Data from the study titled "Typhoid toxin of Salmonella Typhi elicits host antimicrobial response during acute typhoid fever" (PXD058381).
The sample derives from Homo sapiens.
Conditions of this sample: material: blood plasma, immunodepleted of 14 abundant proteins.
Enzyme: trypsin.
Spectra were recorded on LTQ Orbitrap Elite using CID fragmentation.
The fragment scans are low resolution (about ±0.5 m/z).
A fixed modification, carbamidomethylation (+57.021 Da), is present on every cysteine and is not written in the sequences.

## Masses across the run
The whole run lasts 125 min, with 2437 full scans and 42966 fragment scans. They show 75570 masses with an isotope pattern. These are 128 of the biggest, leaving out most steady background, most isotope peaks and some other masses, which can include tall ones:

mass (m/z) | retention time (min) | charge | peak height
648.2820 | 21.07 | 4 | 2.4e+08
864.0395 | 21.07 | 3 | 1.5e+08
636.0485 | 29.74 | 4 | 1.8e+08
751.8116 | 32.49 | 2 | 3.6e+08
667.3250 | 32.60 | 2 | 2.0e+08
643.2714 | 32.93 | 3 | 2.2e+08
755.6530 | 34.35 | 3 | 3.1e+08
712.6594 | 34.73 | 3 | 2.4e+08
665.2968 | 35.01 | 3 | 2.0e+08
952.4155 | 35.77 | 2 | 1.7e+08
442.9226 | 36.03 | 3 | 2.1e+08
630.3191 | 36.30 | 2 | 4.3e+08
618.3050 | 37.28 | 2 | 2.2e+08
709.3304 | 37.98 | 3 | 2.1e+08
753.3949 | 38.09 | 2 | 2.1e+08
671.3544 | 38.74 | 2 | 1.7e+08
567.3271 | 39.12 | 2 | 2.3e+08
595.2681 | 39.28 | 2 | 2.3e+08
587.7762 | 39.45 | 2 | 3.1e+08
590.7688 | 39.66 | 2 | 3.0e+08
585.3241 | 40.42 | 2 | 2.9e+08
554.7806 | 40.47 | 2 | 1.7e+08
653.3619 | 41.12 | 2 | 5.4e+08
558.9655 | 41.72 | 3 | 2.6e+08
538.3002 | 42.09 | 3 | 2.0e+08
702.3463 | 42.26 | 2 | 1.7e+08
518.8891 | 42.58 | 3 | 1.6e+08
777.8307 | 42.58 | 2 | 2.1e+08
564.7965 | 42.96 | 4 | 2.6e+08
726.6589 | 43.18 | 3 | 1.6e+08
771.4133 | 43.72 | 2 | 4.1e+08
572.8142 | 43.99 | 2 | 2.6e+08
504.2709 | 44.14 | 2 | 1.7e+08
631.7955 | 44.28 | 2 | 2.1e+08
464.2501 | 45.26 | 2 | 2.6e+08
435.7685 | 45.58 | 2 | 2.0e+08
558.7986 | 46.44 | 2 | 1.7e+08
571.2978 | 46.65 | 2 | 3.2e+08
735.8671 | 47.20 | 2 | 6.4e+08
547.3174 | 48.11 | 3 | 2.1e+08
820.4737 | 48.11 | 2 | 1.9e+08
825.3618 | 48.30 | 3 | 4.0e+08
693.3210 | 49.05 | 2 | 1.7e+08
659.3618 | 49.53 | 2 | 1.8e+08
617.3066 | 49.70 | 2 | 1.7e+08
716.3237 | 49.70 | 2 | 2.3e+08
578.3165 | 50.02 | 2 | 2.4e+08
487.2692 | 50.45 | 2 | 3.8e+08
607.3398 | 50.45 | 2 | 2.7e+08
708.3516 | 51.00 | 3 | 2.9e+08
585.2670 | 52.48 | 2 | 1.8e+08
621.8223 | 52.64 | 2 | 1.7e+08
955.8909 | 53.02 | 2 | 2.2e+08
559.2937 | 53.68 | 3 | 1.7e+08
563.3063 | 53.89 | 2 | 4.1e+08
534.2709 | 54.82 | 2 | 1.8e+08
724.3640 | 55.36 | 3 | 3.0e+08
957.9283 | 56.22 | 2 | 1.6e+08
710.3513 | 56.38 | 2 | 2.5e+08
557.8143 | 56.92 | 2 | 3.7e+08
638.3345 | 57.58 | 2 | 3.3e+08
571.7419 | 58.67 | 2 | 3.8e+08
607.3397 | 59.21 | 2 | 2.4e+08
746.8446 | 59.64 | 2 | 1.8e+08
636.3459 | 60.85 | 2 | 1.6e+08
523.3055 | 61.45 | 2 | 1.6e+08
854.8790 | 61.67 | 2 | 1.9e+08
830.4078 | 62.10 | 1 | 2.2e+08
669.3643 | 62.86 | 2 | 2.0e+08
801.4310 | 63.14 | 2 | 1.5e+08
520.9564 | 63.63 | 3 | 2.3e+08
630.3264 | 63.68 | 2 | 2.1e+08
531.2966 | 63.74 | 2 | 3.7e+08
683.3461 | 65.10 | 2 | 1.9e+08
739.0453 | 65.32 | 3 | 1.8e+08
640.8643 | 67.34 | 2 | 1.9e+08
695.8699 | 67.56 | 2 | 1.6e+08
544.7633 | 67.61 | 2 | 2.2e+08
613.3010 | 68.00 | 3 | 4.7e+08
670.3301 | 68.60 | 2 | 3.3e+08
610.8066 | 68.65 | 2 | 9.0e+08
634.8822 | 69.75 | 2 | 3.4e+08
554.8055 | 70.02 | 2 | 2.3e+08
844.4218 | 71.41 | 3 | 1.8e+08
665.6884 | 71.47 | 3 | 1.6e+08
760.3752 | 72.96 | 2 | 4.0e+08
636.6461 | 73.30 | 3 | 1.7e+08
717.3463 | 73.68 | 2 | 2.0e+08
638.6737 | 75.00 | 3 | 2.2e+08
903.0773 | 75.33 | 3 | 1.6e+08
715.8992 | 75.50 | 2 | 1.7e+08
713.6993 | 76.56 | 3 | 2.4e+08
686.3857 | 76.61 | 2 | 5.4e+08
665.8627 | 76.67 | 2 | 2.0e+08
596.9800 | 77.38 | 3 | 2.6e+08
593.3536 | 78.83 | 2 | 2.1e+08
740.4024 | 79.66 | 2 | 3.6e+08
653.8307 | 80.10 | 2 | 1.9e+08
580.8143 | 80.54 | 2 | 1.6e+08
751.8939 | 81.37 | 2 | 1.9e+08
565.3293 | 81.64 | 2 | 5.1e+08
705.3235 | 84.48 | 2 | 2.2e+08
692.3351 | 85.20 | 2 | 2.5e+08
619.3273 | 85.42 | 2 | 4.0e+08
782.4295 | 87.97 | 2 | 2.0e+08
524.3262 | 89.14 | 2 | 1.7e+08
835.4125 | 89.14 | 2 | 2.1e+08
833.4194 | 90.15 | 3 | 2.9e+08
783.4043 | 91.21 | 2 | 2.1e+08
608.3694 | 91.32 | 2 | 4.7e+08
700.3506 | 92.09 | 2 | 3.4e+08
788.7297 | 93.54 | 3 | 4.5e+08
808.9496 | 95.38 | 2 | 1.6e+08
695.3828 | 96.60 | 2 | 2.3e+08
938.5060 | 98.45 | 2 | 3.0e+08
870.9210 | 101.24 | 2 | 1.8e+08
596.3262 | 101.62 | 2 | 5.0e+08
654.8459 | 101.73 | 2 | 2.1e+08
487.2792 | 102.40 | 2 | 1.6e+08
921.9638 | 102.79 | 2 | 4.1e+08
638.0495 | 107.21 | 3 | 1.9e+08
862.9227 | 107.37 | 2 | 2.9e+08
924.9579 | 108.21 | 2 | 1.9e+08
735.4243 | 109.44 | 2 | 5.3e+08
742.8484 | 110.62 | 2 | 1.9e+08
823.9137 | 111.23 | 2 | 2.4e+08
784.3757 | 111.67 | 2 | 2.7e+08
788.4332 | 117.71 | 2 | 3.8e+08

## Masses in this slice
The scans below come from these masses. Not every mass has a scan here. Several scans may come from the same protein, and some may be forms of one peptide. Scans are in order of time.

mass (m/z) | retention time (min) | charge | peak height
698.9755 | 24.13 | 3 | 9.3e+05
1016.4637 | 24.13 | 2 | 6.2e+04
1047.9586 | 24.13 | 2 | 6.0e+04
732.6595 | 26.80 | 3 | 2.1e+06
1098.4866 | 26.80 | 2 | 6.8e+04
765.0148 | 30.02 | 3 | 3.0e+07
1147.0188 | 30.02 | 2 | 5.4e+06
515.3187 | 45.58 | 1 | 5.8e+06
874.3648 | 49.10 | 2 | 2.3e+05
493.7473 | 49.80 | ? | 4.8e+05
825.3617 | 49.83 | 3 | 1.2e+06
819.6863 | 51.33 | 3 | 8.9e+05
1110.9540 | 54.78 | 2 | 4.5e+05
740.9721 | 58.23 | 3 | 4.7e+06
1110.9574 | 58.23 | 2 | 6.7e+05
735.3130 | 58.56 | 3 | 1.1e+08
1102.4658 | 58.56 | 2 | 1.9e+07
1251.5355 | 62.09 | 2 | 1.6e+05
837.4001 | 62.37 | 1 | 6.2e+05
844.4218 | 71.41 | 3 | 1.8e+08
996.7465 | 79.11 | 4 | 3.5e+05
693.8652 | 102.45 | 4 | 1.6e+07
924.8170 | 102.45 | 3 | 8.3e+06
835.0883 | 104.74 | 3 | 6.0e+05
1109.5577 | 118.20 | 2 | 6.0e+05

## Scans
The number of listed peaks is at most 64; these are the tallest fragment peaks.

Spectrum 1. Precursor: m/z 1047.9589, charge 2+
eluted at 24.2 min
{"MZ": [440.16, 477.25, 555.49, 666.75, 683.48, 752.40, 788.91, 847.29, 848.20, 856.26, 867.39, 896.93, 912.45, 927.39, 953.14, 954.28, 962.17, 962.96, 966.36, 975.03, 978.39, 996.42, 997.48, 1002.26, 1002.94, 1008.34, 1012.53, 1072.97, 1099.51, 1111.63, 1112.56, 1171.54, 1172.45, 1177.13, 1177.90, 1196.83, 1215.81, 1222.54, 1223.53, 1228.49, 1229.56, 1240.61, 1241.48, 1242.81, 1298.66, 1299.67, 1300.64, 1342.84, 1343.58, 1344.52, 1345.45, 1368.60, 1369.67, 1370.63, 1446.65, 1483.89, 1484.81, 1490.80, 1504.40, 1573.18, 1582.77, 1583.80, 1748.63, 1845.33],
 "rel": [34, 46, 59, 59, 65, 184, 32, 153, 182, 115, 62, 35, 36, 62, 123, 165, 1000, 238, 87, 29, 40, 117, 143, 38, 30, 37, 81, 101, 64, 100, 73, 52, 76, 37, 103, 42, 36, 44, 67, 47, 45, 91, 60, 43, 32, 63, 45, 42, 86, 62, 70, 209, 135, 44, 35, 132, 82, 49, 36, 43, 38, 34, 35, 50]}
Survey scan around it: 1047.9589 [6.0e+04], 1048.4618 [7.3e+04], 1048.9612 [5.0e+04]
Annotation: 477.25 y4+ | 752.40 y6+ | 856.26 y14++ | 867.39 y7+ | 953.14 y16-H2O++ | 962.17 y16++ | 978.39 y8-H2O+ | 996.42 y8+ | 997.48 y17++ | 1099.51 b10+ | 1111.63 y9+ | 1112.56 y9+ isotope | 1222.54 y10-H2O+ | 1223.53 y10-NH3+ | 1228.49 b11+ | 1229.56 b11+ isotope | 1240.61 y10+ | 1241.48 y10+ isotope | 1343.58 b12+ | 1344.52 b12+ isotope | 1368.60 y11+ | 1369.67 y11+ isotope | 1490.80 b13+ | 1582.77 y13+ | 1583.80 y13+ isotope
Best candidate: TAPDQVDKEDEDFQESNK (confident)
Protein: Ceruloplasmin (CP, P00450)

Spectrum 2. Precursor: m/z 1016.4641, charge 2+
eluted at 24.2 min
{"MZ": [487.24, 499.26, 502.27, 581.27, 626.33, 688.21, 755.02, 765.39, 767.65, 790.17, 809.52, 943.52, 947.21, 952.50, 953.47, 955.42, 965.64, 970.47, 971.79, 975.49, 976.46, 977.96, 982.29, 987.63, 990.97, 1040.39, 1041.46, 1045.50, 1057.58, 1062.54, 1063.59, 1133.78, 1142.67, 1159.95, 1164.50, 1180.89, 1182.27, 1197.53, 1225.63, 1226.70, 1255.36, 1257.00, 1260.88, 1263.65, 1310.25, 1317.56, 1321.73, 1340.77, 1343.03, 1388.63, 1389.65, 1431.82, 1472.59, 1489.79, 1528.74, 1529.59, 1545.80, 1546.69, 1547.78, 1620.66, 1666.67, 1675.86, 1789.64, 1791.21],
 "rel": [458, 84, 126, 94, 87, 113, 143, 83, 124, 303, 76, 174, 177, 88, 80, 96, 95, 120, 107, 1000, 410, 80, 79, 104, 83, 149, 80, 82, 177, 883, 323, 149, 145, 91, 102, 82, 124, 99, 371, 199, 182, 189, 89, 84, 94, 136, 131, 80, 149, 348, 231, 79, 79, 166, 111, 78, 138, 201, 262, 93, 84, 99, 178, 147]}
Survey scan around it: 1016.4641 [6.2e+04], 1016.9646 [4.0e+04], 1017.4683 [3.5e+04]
Annotation: 487.24 y4+ | 626.33 b6-H2O+ | 952.50 y16++ or b8-H2O+ | 970.47 b8+ | 975.49 y8+ | 976.46 y8+ isotope | 1040.39 b9-NH3+ | 1041.46 b9-NH3+ isotope | 1045.50 y9-NH3+ | 1057.58 b9+ | 1062.54 y9+ | 1063.59 y9+ isotope | 1225.63 y10+ | 1226.70 y10+ isotope | 1388.63 y11+ | 1389.65 y11+ isotope | 1431.82 b12+ | 1472.59 y12-NH3+ | 1489.79 y12+ | 1528.74 y13-H2O+ or b13-NH3+ | 1545.80 b13+ | 1546.69 y13+ | 1675.86 y14+
Best candidate: KNNEGTYYSPNYNPQSR (confident)
Protein: Ceruloplasmin (CP, P00450)

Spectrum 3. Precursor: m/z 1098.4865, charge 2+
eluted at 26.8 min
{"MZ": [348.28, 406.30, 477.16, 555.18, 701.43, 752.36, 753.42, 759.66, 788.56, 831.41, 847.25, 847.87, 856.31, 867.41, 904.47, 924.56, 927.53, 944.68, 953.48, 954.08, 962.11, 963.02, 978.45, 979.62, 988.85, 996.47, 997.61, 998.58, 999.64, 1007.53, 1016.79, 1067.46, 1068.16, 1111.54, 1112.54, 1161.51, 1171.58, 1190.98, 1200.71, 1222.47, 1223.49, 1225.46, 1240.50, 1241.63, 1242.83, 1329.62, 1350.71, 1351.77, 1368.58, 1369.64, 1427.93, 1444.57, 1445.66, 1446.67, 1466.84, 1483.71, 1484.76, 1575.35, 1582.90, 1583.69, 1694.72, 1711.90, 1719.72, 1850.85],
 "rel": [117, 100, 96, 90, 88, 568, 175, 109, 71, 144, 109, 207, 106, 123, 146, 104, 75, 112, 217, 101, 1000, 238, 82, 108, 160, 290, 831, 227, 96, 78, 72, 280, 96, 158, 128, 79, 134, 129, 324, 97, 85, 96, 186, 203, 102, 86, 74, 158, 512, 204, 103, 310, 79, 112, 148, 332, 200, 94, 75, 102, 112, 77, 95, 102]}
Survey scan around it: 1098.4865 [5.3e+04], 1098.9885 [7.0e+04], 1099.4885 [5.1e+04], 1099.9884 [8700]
Relative to scan 1, the neutral mass is about 101.06 Da heavier. The peaks in common include that scan's y7+, y8+, y9+, y10+, y11+, y13+, y16++ and y17++. Shifted by that mass: scan 1's b10+ to 1200.71 (b11+ here), b11+ to 1329.62 (b12+ here), b12+ to 1444.57 (b13+ here).
Annotation: 348.28 y3+ | 477.16 y4+ | 752.36 y6+ | 753.42 y6+ isotope | 867.41 y7+ | 904.47 y15-H2O++ | 962.11 y16++ | 978.45 y8-H2O+ | 996.47 y8+ | 997.61 y17++ | 1067.46 b10-H2O+ | 1111.54 y9+ | 1112.54 y9+ isotope | 1200.71 b11+ | 1222.47 y10-H2O+ | 1240.50 y10+ | 1329.62 b12+ | 1350.71 y11-H2O+ | 1368.58 y11+ | 1369.64 y11+ isotope | 1444.57 b13+ | 1445.66 b13+ isotope | 1483.71 y12+ | 1484.76 y12+ isotope | 1582.90 y13+ | 1719.72 b15+
Best candidate: TTAPDQVDKEDEDFQESNK (confident)
Protein: Ceruloplasmin (CP, P00450)

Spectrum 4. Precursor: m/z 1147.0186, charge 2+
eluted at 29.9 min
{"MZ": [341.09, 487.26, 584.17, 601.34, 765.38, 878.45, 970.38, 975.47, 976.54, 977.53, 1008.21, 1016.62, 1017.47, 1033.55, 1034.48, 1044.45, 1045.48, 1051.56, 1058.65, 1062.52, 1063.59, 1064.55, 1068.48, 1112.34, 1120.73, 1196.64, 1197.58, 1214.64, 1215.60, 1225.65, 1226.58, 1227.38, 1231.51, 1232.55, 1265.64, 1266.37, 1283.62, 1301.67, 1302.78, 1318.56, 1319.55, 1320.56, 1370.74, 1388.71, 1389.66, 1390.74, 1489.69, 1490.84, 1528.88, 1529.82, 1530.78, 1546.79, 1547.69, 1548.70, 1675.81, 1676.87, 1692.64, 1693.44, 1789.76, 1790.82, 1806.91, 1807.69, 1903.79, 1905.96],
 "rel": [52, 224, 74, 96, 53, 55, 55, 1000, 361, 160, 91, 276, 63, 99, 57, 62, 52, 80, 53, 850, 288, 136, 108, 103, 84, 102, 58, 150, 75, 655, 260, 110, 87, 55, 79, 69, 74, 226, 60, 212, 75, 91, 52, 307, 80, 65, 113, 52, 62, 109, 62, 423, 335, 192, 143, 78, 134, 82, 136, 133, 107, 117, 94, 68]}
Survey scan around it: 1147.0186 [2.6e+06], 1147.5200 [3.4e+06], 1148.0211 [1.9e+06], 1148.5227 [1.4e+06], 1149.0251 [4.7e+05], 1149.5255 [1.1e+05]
Compared with scan 2, the neutral mass is about 261.11 Da heavier. The peaks in common include scan 2's y8+, y9+, y10+, y11+, y12+, y13+ and y14+. Moved by the same mass: scan 2's b8+ to 1231.51 (b10+ here), b9+ to 1318.56 (b11+ here), b12+ to 1692.64 (b14+ here), b13+ to 1806.91 (b15+ here).
Annotation: 487.26 y4+ or b4-NH3+ | 584.17 y5-NH3+ | 601.34 y5+ or b5-NH3+ | 878.45 y7+ | 975.47 y8+ | 976.54 y8+ isotope | 1016.62 y17++ or b17++ | 1044.45 y9-H2O+ | 1051.56 b9-NH3+ | 1062.52 y9+ | 1063.59 y9+ isotope | 1068.48 b9+ | 1225.65 y10+ | 1226.58 y10+ isotope | 1231.51 b10+ | 1232.55 b10+ isotope | 1318.56 b11+ | 1319.55 b11+ isotope | 1370.74 y11-H2O+ | 1388.71 y11+ | 1389.66 y11+ isotope | 1489.69 y12+ | 1490.84 y12+ isotope | 1529.82 b13+ | 1530.78 b13+ isotope | 1546.79 y13+ | 1547.69 y13+ isotope | 1675.81 y14+ | 1676.87 y14+ isotope | 1692.64 b14+ | 1693.44 b14+ isotope | 1789.76 y15+ | 1790.82 y15+ isotope | 1806.91 b15+ | 1903.79 y16+ or b16+
Best candidate: FNKNNEGTYYSPNYNPQSR (confident)
Protein: Ceruloplasmin (CP, P00450)

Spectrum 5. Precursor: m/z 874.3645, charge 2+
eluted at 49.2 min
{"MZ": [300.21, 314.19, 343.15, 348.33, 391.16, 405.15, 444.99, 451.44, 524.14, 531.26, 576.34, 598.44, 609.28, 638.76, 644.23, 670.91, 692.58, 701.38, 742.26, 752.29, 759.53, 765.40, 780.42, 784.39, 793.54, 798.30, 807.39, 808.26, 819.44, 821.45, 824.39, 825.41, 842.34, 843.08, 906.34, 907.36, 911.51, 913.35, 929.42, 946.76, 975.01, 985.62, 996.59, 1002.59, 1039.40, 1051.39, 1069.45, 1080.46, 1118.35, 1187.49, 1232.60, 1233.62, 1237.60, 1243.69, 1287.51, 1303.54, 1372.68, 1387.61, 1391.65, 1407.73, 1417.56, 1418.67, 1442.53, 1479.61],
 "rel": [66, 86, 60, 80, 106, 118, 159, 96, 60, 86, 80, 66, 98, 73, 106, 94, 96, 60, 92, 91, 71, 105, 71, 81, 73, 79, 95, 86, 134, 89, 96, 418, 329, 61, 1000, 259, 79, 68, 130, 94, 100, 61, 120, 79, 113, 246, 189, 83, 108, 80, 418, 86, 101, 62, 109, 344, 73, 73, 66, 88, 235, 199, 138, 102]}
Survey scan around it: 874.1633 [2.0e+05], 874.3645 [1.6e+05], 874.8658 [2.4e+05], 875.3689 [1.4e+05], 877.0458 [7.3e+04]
Annotation: 314.19 y3-NH3+ | 819.44 y7+ | 824.39 b7-H2O+ | 825.41 b7-NH3+ | 842.34 b7+ | 906.34 y8+ | 907.36 y8+ isotope | 929.42 b8+ | 1051.39 y9-H2O+ | 1069.45 y9+ | 1232.60 y10+ | 1233.62 y10+ isotope | 1303.54 b11+ | 1372.68 y12-H2O+ | 1417.56 b12+ | 1418.67 b12+ isotope
Best candidate: NNEGTYYSPNYNPQS (probable)
Protein: Ceruloplasmin (CP, P00450)

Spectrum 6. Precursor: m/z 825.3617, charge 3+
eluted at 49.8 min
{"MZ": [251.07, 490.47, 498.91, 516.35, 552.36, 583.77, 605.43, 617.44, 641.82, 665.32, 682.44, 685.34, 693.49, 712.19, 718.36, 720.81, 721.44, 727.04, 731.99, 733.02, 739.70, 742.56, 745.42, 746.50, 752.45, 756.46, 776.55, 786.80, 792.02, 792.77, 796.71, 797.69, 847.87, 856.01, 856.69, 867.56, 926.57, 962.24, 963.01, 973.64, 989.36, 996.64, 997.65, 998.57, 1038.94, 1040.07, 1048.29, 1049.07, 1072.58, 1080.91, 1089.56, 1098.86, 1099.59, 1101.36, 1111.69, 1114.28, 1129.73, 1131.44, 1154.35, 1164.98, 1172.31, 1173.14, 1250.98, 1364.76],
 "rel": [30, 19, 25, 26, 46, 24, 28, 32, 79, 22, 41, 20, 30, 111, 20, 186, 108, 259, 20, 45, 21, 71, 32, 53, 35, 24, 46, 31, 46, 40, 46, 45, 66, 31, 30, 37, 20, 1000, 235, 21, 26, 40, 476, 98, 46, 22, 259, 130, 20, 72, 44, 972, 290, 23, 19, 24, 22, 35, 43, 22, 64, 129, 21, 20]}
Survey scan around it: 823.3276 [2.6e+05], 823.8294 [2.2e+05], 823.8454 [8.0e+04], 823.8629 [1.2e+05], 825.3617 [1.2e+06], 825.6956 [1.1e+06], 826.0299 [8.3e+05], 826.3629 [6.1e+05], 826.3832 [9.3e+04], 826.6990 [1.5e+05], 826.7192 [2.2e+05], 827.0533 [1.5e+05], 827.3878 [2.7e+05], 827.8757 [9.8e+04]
Against scan 3, the neutral mass is about 278.10 Da heavier. The peaks in common include scan 3's y6+, y7+, y16++ and y17++.
Annotation: 251.07 a2+ | 498.91 y8++ | 552.36 b5+ | 605.43 y5+ | 682.44 b12++ | 727.04 y19-H2O+++ or y19-NH3+++ | 742.56 y12++ | 752.45 y6+ | 792.02 y13++ | 856.01 y14++ | 867.56 y7+ | 962.24 y16++ | 997.65 y17++ | 1048.29 y18++ | 1098.86 y19++ | 1172.31 y20++
Best candidate: MFTTAPDQVDKEDEDFQESNK (confident)
Protein: Ceruloplasmin (CP, P00450)

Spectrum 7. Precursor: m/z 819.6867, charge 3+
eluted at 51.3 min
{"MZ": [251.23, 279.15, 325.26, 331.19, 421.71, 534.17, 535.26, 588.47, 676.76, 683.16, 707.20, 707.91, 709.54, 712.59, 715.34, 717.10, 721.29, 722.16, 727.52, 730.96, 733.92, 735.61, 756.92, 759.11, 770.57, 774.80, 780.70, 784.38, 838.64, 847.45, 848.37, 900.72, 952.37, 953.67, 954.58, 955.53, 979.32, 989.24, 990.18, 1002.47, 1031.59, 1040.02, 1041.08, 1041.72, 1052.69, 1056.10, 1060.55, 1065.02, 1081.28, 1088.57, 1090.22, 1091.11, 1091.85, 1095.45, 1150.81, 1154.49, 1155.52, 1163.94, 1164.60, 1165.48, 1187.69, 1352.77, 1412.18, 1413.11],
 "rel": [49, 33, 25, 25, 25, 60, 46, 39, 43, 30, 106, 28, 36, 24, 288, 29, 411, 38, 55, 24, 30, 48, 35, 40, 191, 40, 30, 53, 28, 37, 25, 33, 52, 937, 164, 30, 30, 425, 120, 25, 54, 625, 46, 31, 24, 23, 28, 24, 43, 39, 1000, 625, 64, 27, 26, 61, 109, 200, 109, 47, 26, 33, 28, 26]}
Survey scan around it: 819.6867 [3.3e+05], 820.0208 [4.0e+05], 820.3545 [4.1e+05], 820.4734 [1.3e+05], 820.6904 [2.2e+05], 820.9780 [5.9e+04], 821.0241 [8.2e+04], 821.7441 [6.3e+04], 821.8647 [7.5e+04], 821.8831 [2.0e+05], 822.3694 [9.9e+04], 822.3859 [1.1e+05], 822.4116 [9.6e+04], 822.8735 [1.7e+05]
Against scan 6, this peptide measures about 17.03 Da lighter. Shifted by that mass, divided by the ion's charge: that scan's y12++ to 733.92, y14++ to 847.45, y16++ to 953.67, y17++ to 989.24, y19++ to 1090.22.
Annotation: 251.23 a2+ | 279.15 b2+ | 331.19 y3+ | 534.17 b5-H2O+ | 733.92 y12++ | 847.45 y14++ | 953.67 y16++ | 979.32 y8+ | 989.24 y17++ | 1090.22 y19++ | 1163.94 y20++
Best candidate: MFTTAPDQVDKEDEDFQESN[-17.0265]K (likely) / MFTTAPDQVDKEDEDFQ[-17.0265]ESNK (unlikely)
Localization is not certain.
Protein: Ceruloplasmin (CP, P00450), if the peptide is right

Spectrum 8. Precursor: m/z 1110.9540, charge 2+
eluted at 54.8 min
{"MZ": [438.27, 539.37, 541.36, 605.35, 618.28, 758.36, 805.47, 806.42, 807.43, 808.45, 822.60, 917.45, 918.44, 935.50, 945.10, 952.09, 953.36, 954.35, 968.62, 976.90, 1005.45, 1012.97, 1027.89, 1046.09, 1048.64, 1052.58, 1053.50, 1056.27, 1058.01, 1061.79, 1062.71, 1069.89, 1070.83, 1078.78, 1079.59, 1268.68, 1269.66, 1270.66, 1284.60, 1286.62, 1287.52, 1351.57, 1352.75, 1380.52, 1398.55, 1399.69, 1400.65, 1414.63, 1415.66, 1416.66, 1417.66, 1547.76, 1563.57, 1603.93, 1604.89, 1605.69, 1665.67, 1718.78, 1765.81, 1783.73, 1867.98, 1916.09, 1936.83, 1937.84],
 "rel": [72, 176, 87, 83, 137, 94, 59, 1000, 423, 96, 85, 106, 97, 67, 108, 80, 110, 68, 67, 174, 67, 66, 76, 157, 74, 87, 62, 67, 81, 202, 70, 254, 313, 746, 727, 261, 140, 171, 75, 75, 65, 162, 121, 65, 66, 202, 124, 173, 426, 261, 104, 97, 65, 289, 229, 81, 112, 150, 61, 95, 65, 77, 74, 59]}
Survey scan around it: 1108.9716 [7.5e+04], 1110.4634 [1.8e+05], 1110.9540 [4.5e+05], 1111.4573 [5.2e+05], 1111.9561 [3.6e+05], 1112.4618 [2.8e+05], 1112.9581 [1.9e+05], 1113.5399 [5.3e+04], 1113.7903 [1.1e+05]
Annotation: 438.27 y3+ | 539.37 y4+ | 618.28 b5+ | 805.47 b7-NH3+ | 806.42 y7+ | 807.43 y7+ isotope | 917.45 y8-NH3+ | 935.50 b8-H2O+ | 953.36 b8+ | 954.35 b8+ isotope | 976.90 y17++ | 1048.64 y9+ | 1268.68 y11+ | 1269.66 y11+ isotope | 1287.52 b11+ | 1398.55 b12-NH3+ | 1399.69 y12+ | 1400.65 y12+ isotope | 1415.66 b12+ | 1416.66 b12+ isotope | 1603.93 y14+ | 1604.89 y14+ isotope | 1665.67 b15-NH3+ | 1718.78 y15+ | 1765.81 b16-H2O+ | 1783.73 b16+
Best candidate: MHSM[+15.9949]N[+0.9840]GFMYGNQPGLTMCK (likely) / M[+15.9949]HSMN[+0.9840]GFMYGNQPGLTMCK (unlikely)
Localization is not certain.
Protein: Ceruloplasmin (CP, P00450)

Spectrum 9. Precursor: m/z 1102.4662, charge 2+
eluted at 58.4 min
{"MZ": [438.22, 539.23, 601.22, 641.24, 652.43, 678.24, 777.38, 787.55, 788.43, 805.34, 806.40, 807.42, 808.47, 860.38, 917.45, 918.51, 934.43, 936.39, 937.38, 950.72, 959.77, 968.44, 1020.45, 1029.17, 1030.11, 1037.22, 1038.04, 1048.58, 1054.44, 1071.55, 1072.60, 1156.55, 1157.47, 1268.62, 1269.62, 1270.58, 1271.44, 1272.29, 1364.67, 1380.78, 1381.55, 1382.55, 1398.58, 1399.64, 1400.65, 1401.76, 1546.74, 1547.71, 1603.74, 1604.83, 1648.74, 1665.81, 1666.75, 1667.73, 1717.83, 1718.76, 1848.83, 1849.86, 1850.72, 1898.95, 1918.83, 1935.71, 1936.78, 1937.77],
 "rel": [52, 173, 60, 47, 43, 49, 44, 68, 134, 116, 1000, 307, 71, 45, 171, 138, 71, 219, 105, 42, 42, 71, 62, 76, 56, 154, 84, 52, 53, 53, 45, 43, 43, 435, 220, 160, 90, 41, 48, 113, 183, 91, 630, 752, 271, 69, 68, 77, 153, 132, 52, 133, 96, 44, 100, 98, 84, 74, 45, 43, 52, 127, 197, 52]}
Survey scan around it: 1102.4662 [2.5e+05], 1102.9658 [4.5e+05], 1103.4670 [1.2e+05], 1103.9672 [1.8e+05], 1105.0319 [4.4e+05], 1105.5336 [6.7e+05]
Annotation: 438.22 y3+ | 539.23 y4+ | 601.22 b5+ | 641.24 b6-NH3+ | 652.43 y5+ | 777.38 a7+ | 788.43 y7-H2O+ or b7-NH3+ | 805.34 b7+ | 806.40 y7+ | 807.42 y7+ isotope | 917.45 y8-NH3+ | 934.43 y8+ | 936.39 b8+ | 937.38 b8+ isotope | 968.44 y17++ | 1037.22 y18++ | 1048.58 y9+ | 1071.55 a9+ | 1156.55 b10+ | 1268.62 y11+ | 1269.62 y11+ isotope | 1381.55 b12-NH3+ | 1382.55 b12-NH3+ isotope | 1398.58 b12+ | 1399.64 y12+ | 1400.65 y12+ isotope | 1546.74 y13+ | 1547.71 y13+ isotope | 1603.74 y14+ | 1604.83 y14+ isotope | 1648.74 b15-NH3+ | 1665.81 b15+ | 1666.75 b15+ isotope | 1717.83 y15+ | 1718.76 y15+ isotope | 1848.83 y16+ | 1849.86 y16+ isotope | 1918.83 y17-NH3+ | 1935.71 y17+
Best candidate: MHSMNGFMYGNQPGLTMCK (confident)
Protein: Ceruloplasmin (CP, P00450)

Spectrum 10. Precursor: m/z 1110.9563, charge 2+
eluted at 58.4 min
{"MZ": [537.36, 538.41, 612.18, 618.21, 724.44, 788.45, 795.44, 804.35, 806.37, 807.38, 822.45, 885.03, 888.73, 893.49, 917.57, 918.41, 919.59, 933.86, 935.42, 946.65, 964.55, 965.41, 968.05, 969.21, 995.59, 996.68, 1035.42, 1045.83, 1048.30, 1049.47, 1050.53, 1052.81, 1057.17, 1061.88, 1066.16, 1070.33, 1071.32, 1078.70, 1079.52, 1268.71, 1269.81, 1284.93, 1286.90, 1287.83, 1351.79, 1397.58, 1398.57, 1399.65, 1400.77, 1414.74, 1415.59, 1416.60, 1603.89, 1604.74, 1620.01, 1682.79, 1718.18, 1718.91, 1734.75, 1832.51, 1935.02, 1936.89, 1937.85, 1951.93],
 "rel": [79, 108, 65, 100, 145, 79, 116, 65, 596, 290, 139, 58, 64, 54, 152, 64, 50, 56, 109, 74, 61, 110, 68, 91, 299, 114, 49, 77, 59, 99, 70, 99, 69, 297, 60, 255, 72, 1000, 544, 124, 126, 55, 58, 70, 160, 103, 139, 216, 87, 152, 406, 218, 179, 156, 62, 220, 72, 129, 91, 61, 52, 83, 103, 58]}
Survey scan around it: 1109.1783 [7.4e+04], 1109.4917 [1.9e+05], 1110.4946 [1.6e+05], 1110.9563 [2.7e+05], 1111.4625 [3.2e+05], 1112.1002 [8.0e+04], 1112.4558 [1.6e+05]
Relative to scan 9, this peptide measures about 16.98 Da heavier. The peaks in common include scan 9's y7+, y11+, y12+ and y14+. Shifted by that mass: that scan's b5+ to 618.21, b7+ to 822.45, b12+ to 1415.59, b15+ to 1682.79.
Annotation: 618.21 b5+ | 788.45 y7-H2O+ | 804.35 b7-H2O+ | 806.37 y7+ | 807.38 y7+ isotope | 822.45 b7+ | 917.57 y8-NH3+ | 918.41 y8-NH3+ isotope | 935.42 b8-H2O+ | 969.21 y17++ | 1268.71 y11+ | 1397.58 b12-H2O+ | 1398.57 b12-NH3+ | 1399.65 y12+ | 1400.77 y12+ isotope | 1415.59 b12+ | 1416.60 b12+ isotope | 1603.89 y14+ | 1604.74 y14+ isotope | 1682.79 b15+ | 1718.91 y15+ | 1936.89 y17+ | 1937.85 y17+ isotope
Best candidate: M[+15.9949]HSMN[+0.9840]GFMYGNQPGLTMCK (probable)
Protein: Ceruloplasmin (CP, P00450)

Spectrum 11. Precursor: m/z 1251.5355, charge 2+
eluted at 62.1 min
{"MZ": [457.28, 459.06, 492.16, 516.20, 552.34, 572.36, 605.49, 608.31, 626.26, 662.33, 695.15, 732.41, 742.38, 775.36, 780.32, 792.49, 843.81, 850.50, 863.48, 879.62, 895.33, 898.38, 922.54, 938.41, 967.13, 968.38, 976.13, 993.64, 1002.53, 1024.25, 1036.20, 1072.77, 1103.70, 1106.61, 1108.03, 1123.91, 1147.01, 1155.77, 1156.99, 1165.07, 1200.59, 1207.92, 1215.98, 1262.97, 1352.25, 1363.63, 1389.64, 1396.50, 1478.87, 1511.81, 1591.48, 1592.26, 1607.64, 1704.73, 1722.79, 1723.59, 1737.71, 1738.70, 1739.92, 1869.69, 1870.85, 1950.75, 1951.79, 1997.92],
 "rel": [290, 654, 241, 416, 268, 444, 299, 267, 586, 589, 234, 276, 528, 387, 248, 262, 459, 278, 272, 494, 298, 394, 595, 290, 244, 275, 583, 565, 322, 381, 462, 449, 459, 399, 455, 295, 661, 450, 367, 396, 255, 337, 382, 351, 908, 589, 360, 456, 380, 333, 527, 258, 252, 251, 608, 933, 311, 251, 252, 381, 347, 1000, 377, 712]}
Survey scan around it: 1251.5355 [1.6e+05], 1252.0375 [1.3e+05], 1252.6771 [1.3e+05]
Relative to scan 6, the neutral mass is about 27.99 Da heavier. The peaks in common include scan 6's b5+. Moved by the same mass, divided by the ion's charge: scan 6's y6+ to 780.32, y7+ to 895.33, y16++ to 976.13.
Annotation: 552.34 b5+ | 780.32 y6+ | 895.33 y7+ | 967.13 y16-H2O++ | 976.13 y16++ | 1024.25 y8+ | 1106.61 b10+ | 1363.63 b12+ | 1396.50 y11+ | 1511.81 y12+ | 1607.64 b14+ | 1704.73 b15-H2O+ | 1722.79 b15+ | 1869.69 b16+ | 1870.85 b16+ isotope | 1950.75 y16+ | 1951.79 y16+ isotope | 1997.92 b17+
Best candidate: MFTTAPDQVDKEDEDFQES[+27.9949]NK (likely)
Protein: Ceruloplasmin (CP, P00450), if the peptide is right

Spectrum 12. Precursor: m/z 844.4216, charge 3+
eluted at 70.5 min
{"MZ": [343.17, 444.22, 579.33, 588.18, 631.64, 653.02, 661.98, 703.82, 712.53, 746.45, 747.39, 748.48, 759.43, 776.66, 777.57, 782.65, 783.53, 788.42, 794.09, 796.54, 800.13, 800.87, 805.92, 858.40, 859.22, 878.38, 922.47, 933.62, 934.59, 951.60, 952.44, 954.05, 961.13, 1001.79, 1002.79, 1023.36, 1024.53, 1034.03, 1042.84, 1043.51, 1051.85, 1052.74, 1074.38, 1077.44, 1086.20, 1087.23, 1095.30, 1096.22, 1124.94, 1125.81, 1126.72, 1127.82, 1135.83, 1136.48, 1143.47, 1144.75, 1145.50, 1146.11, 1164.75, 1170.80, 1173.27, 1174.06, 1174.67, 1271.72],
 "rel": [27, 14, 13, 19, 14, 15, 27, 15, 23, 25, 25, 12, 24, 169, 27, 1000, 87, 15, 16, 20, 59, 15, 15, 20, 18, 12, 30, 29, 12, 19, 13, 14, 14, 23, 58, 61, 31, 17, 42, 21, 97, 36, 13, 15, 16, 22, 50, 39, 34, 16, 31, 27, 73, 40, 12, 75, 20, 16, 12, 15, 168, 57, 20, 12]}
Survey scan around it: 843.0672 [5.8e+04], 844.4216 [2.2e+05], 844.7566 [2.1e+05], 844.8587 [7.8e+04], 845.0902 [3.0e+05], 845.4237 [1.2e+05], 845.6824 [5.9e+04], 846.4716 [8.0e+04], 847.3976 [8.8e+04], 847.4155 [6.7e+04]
Annotation: 343.17 y3+ | 759.43 y6+ | 776.66 y21-H2O+++ | 782.65 y21+++ | 800.13 y13++ | 922.47 y7+ | 933.62 b10+ | 934.59 b10+ isotope | 1095.30 b20++ | 1144.75 b21++ | 1173.27 y21++
Best candidate: SVPPSASHVAPTETFTYEWTVPK (confident)
Protein: Ceruloplasmin (CP, P00450)

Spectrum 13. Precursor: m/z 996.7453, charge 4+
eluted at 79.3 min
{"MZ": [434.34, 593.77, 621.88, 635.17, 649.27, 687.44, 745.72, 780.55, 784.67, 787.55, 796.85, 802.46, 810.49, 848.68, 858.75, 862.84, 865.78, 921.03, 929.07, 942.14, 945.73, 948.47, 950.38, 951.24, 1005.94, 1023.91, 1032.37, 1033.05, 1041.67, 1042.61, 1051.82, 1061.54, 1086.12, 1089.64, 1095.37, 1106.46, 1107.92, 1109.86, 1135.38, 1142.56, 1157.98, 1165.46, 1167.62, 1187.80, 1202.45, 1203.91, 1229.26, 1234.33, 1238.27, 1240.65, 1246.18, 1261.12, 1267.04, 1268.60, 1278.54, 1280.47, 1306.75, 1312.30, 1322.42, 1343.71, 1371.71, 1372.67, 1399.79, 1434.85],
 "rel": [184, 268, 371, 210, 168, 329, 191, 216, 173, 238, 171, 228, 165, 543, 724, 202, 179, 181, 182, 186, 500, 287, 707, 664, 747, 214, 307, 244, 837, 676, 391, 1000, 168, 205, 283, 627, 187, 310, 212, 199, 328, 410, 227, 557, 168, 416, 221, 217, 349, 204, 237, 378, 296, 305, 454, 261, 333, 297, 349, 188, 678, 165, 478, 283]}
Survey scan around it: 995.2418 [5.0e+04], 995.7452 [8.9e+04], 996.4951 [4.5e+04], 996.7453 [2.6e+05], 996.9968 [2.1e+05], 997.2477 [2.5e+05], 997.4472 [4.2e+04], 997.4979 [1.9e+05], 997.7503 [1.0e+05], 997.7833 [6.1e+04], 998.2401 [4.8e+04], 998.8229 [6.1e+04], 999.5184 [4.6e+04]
Annotation: 687.44 y6+ | 802.46 y7+ | 848.68 y16++ | 948.47 y18++ | 1041.67 y19++ | 1061.54 b30+++ | 1086.12 b20-H2O++ | 1095.37 b20++ | 1106.46 y20++ | 1167.62 y11-H2O+ | 1187.80 y21++ | 1229.26 y22-H2O++ | 1234.33 y34+++ | 1238.27 y22++ | 1343.71 b14-H2O+ | 1399.79 b26++
Best candidate: SVPPSASHVAPTETFTYEWTVPKEVGPTNADPVCLAK picked at isotope +1 (probable)
Protein: Ceruloplasmin (CP, P00450)

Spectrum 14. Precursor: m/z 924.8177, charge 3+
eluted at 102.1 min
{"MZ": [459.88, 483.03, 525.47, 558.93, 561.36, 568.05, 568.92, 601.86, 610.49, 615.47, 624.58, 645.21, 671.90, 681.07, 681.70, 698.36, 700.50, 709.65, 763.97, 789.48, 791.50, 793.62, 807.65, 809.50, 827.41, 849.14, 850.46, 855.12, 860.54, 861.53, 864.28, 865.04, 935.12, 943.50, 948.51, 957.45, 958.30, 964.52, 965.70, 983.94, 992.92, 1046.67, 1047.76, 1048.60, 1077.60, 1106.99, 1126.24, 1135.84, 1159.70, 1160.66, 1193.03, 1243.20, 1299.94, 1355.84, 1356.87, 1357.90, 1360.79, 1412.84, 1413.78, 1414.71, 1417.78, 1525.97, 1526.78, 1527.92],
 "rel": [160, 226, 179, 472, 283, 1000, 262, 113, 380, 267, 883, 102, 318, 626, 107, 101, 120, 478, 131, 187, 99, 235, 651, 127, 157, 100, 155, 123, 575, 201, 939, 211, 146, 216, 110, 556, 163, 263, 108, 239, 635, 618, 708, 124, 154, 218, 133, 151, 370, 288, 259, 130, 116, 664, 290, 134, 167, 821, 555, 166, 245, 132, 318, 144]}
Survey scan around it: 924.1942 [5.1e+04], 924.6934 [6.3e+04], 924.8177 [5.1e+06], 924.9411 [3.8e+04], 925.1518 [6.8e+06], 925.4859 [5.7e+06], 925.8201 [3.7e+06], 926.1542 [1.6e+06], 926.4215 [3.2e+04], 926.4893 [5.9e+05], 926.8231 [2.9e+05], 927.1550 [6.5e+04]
Annotation: 483.03 b8++ | 561.36 y5+ | 568.05 b10++ | 624.58 b11++ | 671.90 b12-H2O++ | 681.07 b12++ | 698.36 b6+ | 700.50 b13-H2O++ | 709.65 b13++ | 789.48 y7+ | 807.65 b15++ | 809.50 b7-H2O+ | 827.41 b7+ | 855.12 b16-H2O++ | 860.54 y8+ | 861.53 y8+ isotope | 864.28 b16++ | 957.45 b17++ | 964.52 b8+ | 965.70 b8+ isotope | 992.92 b18++ | 1046.67 y9+ | 1077.60 b9+ | 1106.99 b20++ | 1126.24 b21-H2O++ | 1159.70 y10+ | 1160.66 y10+ isotope | 1243.20 b23++ | 1299.94 b24++ | 1355.84 y12+ | 1356.87 y12+ isotope | 1360.79 b12+ | 1412.84 y13+ | 1413.78 y13+ isotope | 1417.78 b13+ | 1525.97 y14+
Best candidate: ERGPEEEHLGILGPVIWAEVGDTIR (confident)
Protein: Ceruloplasmin (CP, P00450)

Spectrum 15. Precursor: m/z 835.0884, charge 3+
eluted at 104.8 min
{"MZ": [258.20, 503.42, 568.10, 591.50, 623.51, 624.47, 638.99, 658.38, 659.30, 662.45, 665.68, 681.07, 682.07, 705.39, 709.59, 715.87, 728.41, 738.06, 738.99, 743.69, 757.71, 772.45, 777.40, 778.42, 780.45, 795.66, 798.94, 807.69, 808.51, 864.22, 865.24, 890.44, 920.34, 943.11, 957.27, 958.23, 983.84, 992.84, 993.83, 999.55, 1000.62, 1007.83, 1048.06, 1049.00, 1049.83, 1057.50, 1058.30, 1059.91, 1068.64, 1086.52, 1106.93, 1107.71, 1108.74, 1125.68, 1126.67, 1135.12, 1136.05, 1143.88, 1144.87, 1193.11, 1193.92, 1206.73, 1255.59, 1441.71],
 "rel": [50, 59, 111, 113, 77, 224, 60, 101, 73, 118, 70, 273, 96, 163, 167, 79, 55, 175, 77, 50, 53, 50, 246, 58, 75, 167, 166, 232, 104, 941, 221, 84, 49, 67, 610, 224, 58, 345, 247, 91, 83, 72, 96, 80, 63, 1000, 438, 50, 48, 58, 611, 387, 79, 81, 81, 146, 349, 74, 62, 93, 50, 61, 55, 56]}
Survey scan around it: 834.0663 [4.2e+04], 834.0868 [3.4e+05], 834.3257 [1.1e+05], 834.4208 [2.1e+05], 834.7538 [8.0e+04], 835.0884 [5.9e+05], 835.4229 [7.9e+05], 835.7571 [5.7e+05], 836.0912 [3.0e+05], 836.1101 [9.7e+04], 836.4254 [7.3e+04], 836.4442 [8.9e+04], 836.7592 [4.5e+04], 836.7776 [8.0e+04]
Compared with scan 14, the neutral mass is about 269.19 Da lighter. Recurring here: scan 14's b11++, b12++, b13++, b15++, b16++, b17++, b18++ and b20++. Shifted by that mass: scan 14's y8+ to 591.50 (y6+ here), y9+ to 777.40 (y7+ here), y10+ to 890.44 (y8+ here), y12+ to 1086.52 (y10+ here).
Annotation: 258.20 a2+ | 568.10 b10++ | 591.50 y6+ | 624.47 b11++ | 662.45 b18+++ | 681.07 b12++ | 709.59 b13++ | 738.06 b20+++ | 777.40 y7+ | 778.42 y7+ isotope | 795.66 b22+++ | 807.69 b15++ | 864.22 b16++ | 890.44 y8+ | 957.27 b17++ | 992.84 b18++ | 1048.06 b19-H2O++ | 1057.50 b19++ | 1068.64 y10-H2O+ | 1086.52 y10+ | 1106.93 b20++ | 1135.12 b21++
Best candidate: ERGPEEEHLGILGPVIWAEVGDT (confident)
Protein: Ceruloplasmin (CP, P00450)

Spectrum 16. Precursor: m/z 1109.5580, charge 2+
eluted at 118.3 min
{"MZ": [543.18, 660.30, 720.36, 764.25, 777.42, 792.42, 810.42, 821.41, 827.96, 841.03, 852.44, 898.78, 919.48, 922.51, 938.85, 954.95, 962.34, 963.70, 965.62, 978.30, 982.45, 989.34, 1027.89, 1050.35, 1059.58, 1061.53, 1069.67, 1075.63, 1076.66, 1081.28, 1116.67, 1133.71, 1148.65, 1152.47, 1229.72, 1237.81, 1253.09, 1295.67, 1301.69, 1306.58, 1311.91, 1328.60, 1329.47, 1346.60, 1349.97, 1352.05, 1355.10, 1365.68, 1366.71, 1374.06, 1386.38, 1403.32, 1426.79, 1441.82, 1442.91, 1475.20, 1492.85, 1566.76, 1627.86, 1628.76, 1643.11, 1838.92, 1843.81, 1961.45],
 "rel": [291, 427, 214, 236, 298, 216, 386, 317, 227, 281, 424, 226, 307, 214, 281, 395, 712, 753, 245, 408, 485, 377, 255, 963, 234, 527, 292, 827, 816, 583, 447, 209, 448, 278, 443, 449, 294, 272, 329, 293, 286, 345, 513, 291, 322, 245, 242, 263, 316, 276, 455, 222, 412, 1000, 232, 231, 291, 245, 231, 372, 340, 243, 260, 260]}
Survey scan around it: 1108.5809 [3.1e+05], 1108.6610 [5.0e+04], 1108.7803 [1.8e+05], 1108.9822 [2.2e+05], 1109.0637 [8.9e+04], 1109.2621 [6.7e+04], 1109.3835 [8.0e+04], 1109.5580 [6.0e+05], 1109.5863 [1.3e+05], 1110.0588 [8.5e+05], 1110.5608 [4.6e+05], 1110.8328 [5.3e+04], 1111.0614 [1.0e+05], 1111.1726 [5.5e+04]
Annotation: 764.25 a7+ | 777.42 y7+ | 792.42 b7+ | 821.41 a8+ | 962.34 b9+ | 989.34 y9+ | 1050.35 b20++ | 1075.63 b10+ | 1081.28 y20++ | 1229.72 b12+ | 1328.60 b13+ | 1426.79 y14+ | 1441.82 b14+ | 1442.91 b14+ isotope | 1627.86 b15+
Best candidate: GPEEEHLGILGPVIWAEVGDT (confident)
Protein: Ceruloplasmin (CP, P00450)

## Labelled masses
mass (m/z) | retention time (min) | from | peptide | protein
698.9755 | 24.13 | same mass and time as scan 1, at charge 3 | TAPDQVDKEDEDFQESNK | CP
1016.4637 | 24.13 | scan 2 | KNNEGTYYSPNYNPQSR | CP
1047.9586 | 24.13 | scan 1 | TAPDQVDKEDEDFQESNK | CP
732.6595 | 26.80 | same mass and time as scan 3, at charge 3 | TTAPDQVDKEDEDFQESNK | CP
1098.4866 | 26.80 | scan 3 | TTAPDQVDKEDEDFQESNK | CP
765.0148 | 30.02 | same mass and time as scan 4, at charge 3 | FNKNNEGTYYSPNYNPQSR | CP
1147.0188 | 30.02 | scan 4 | FNKNNEGTYYSPNYNPQSR | CP
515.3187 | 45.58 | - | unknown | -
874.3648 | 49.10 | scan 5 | NNEGTYYSPNYNPQS | CP
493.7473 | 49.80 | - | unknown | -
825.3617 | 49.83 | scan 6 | MFTTAPDQVDKEDEDFQESNK | CP
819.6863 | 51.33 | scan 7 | MFTTAPDQVDKEDEDFQESN[-17.0265]K (uncertain) | CP, if the peptide is right
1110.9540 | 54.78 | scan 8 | MHSM[+15.9949]N[+0.9840]GFMYGNQPGLTMCK (site uncertain) | CP
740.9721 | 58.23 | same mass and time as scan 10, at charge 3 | M[+15.9949]HSMN[+0.9840]GFMYGNQPGLTMCK | CP
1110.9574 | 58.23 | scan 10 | M[+15.9949]HSMN[+0.9840]GFMYGNQPGLTMCK | CP
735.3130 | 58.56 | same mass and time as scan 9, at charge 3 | MHSMNGFMYGNQPGLTMCK | CP
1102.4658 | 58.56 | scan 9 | MHSMNGFMYGNQPGLTMCK | CP
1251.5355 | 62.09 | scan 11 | MFTTAPDQVDKEDEDFQES[+27.9949]NK (uncertain) | CP, if the peptide is right
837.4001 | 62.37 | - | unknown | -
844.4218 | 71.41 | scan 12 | SVPPSASHVAPTETFTYEWTVPK | CP
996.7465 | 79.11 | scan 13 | SVPPSASHVAPTETFTYEWTVPKEVGPTNADPVCLAK picked at isotope +1 | CP
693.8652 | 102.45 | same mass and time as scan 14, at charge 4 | ERGPEEEHLGILGPVIWAEVGDTIR | CP
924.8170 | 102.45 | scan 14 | ERGPEEEHLGILGPVIWAEVGDTIR | CP
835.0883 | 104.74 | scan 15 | ERGPEEEHLGILGPVIWAEVGDT | CP
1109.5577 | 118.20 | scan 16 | GPEEEHLGILGPVIWAEVGDT | CP

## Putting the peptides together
- Scans 1, 2, 3, 4, 5, 6, 8, 9, 10, 12, 13, 14, 15 and 16: 12 peptides of Ceruloplasmin (CP, P00450). These scans cover residues 438-462, 482-537 and 599-638 of its 1065 residues. Scans 7 and 11 may belong here too.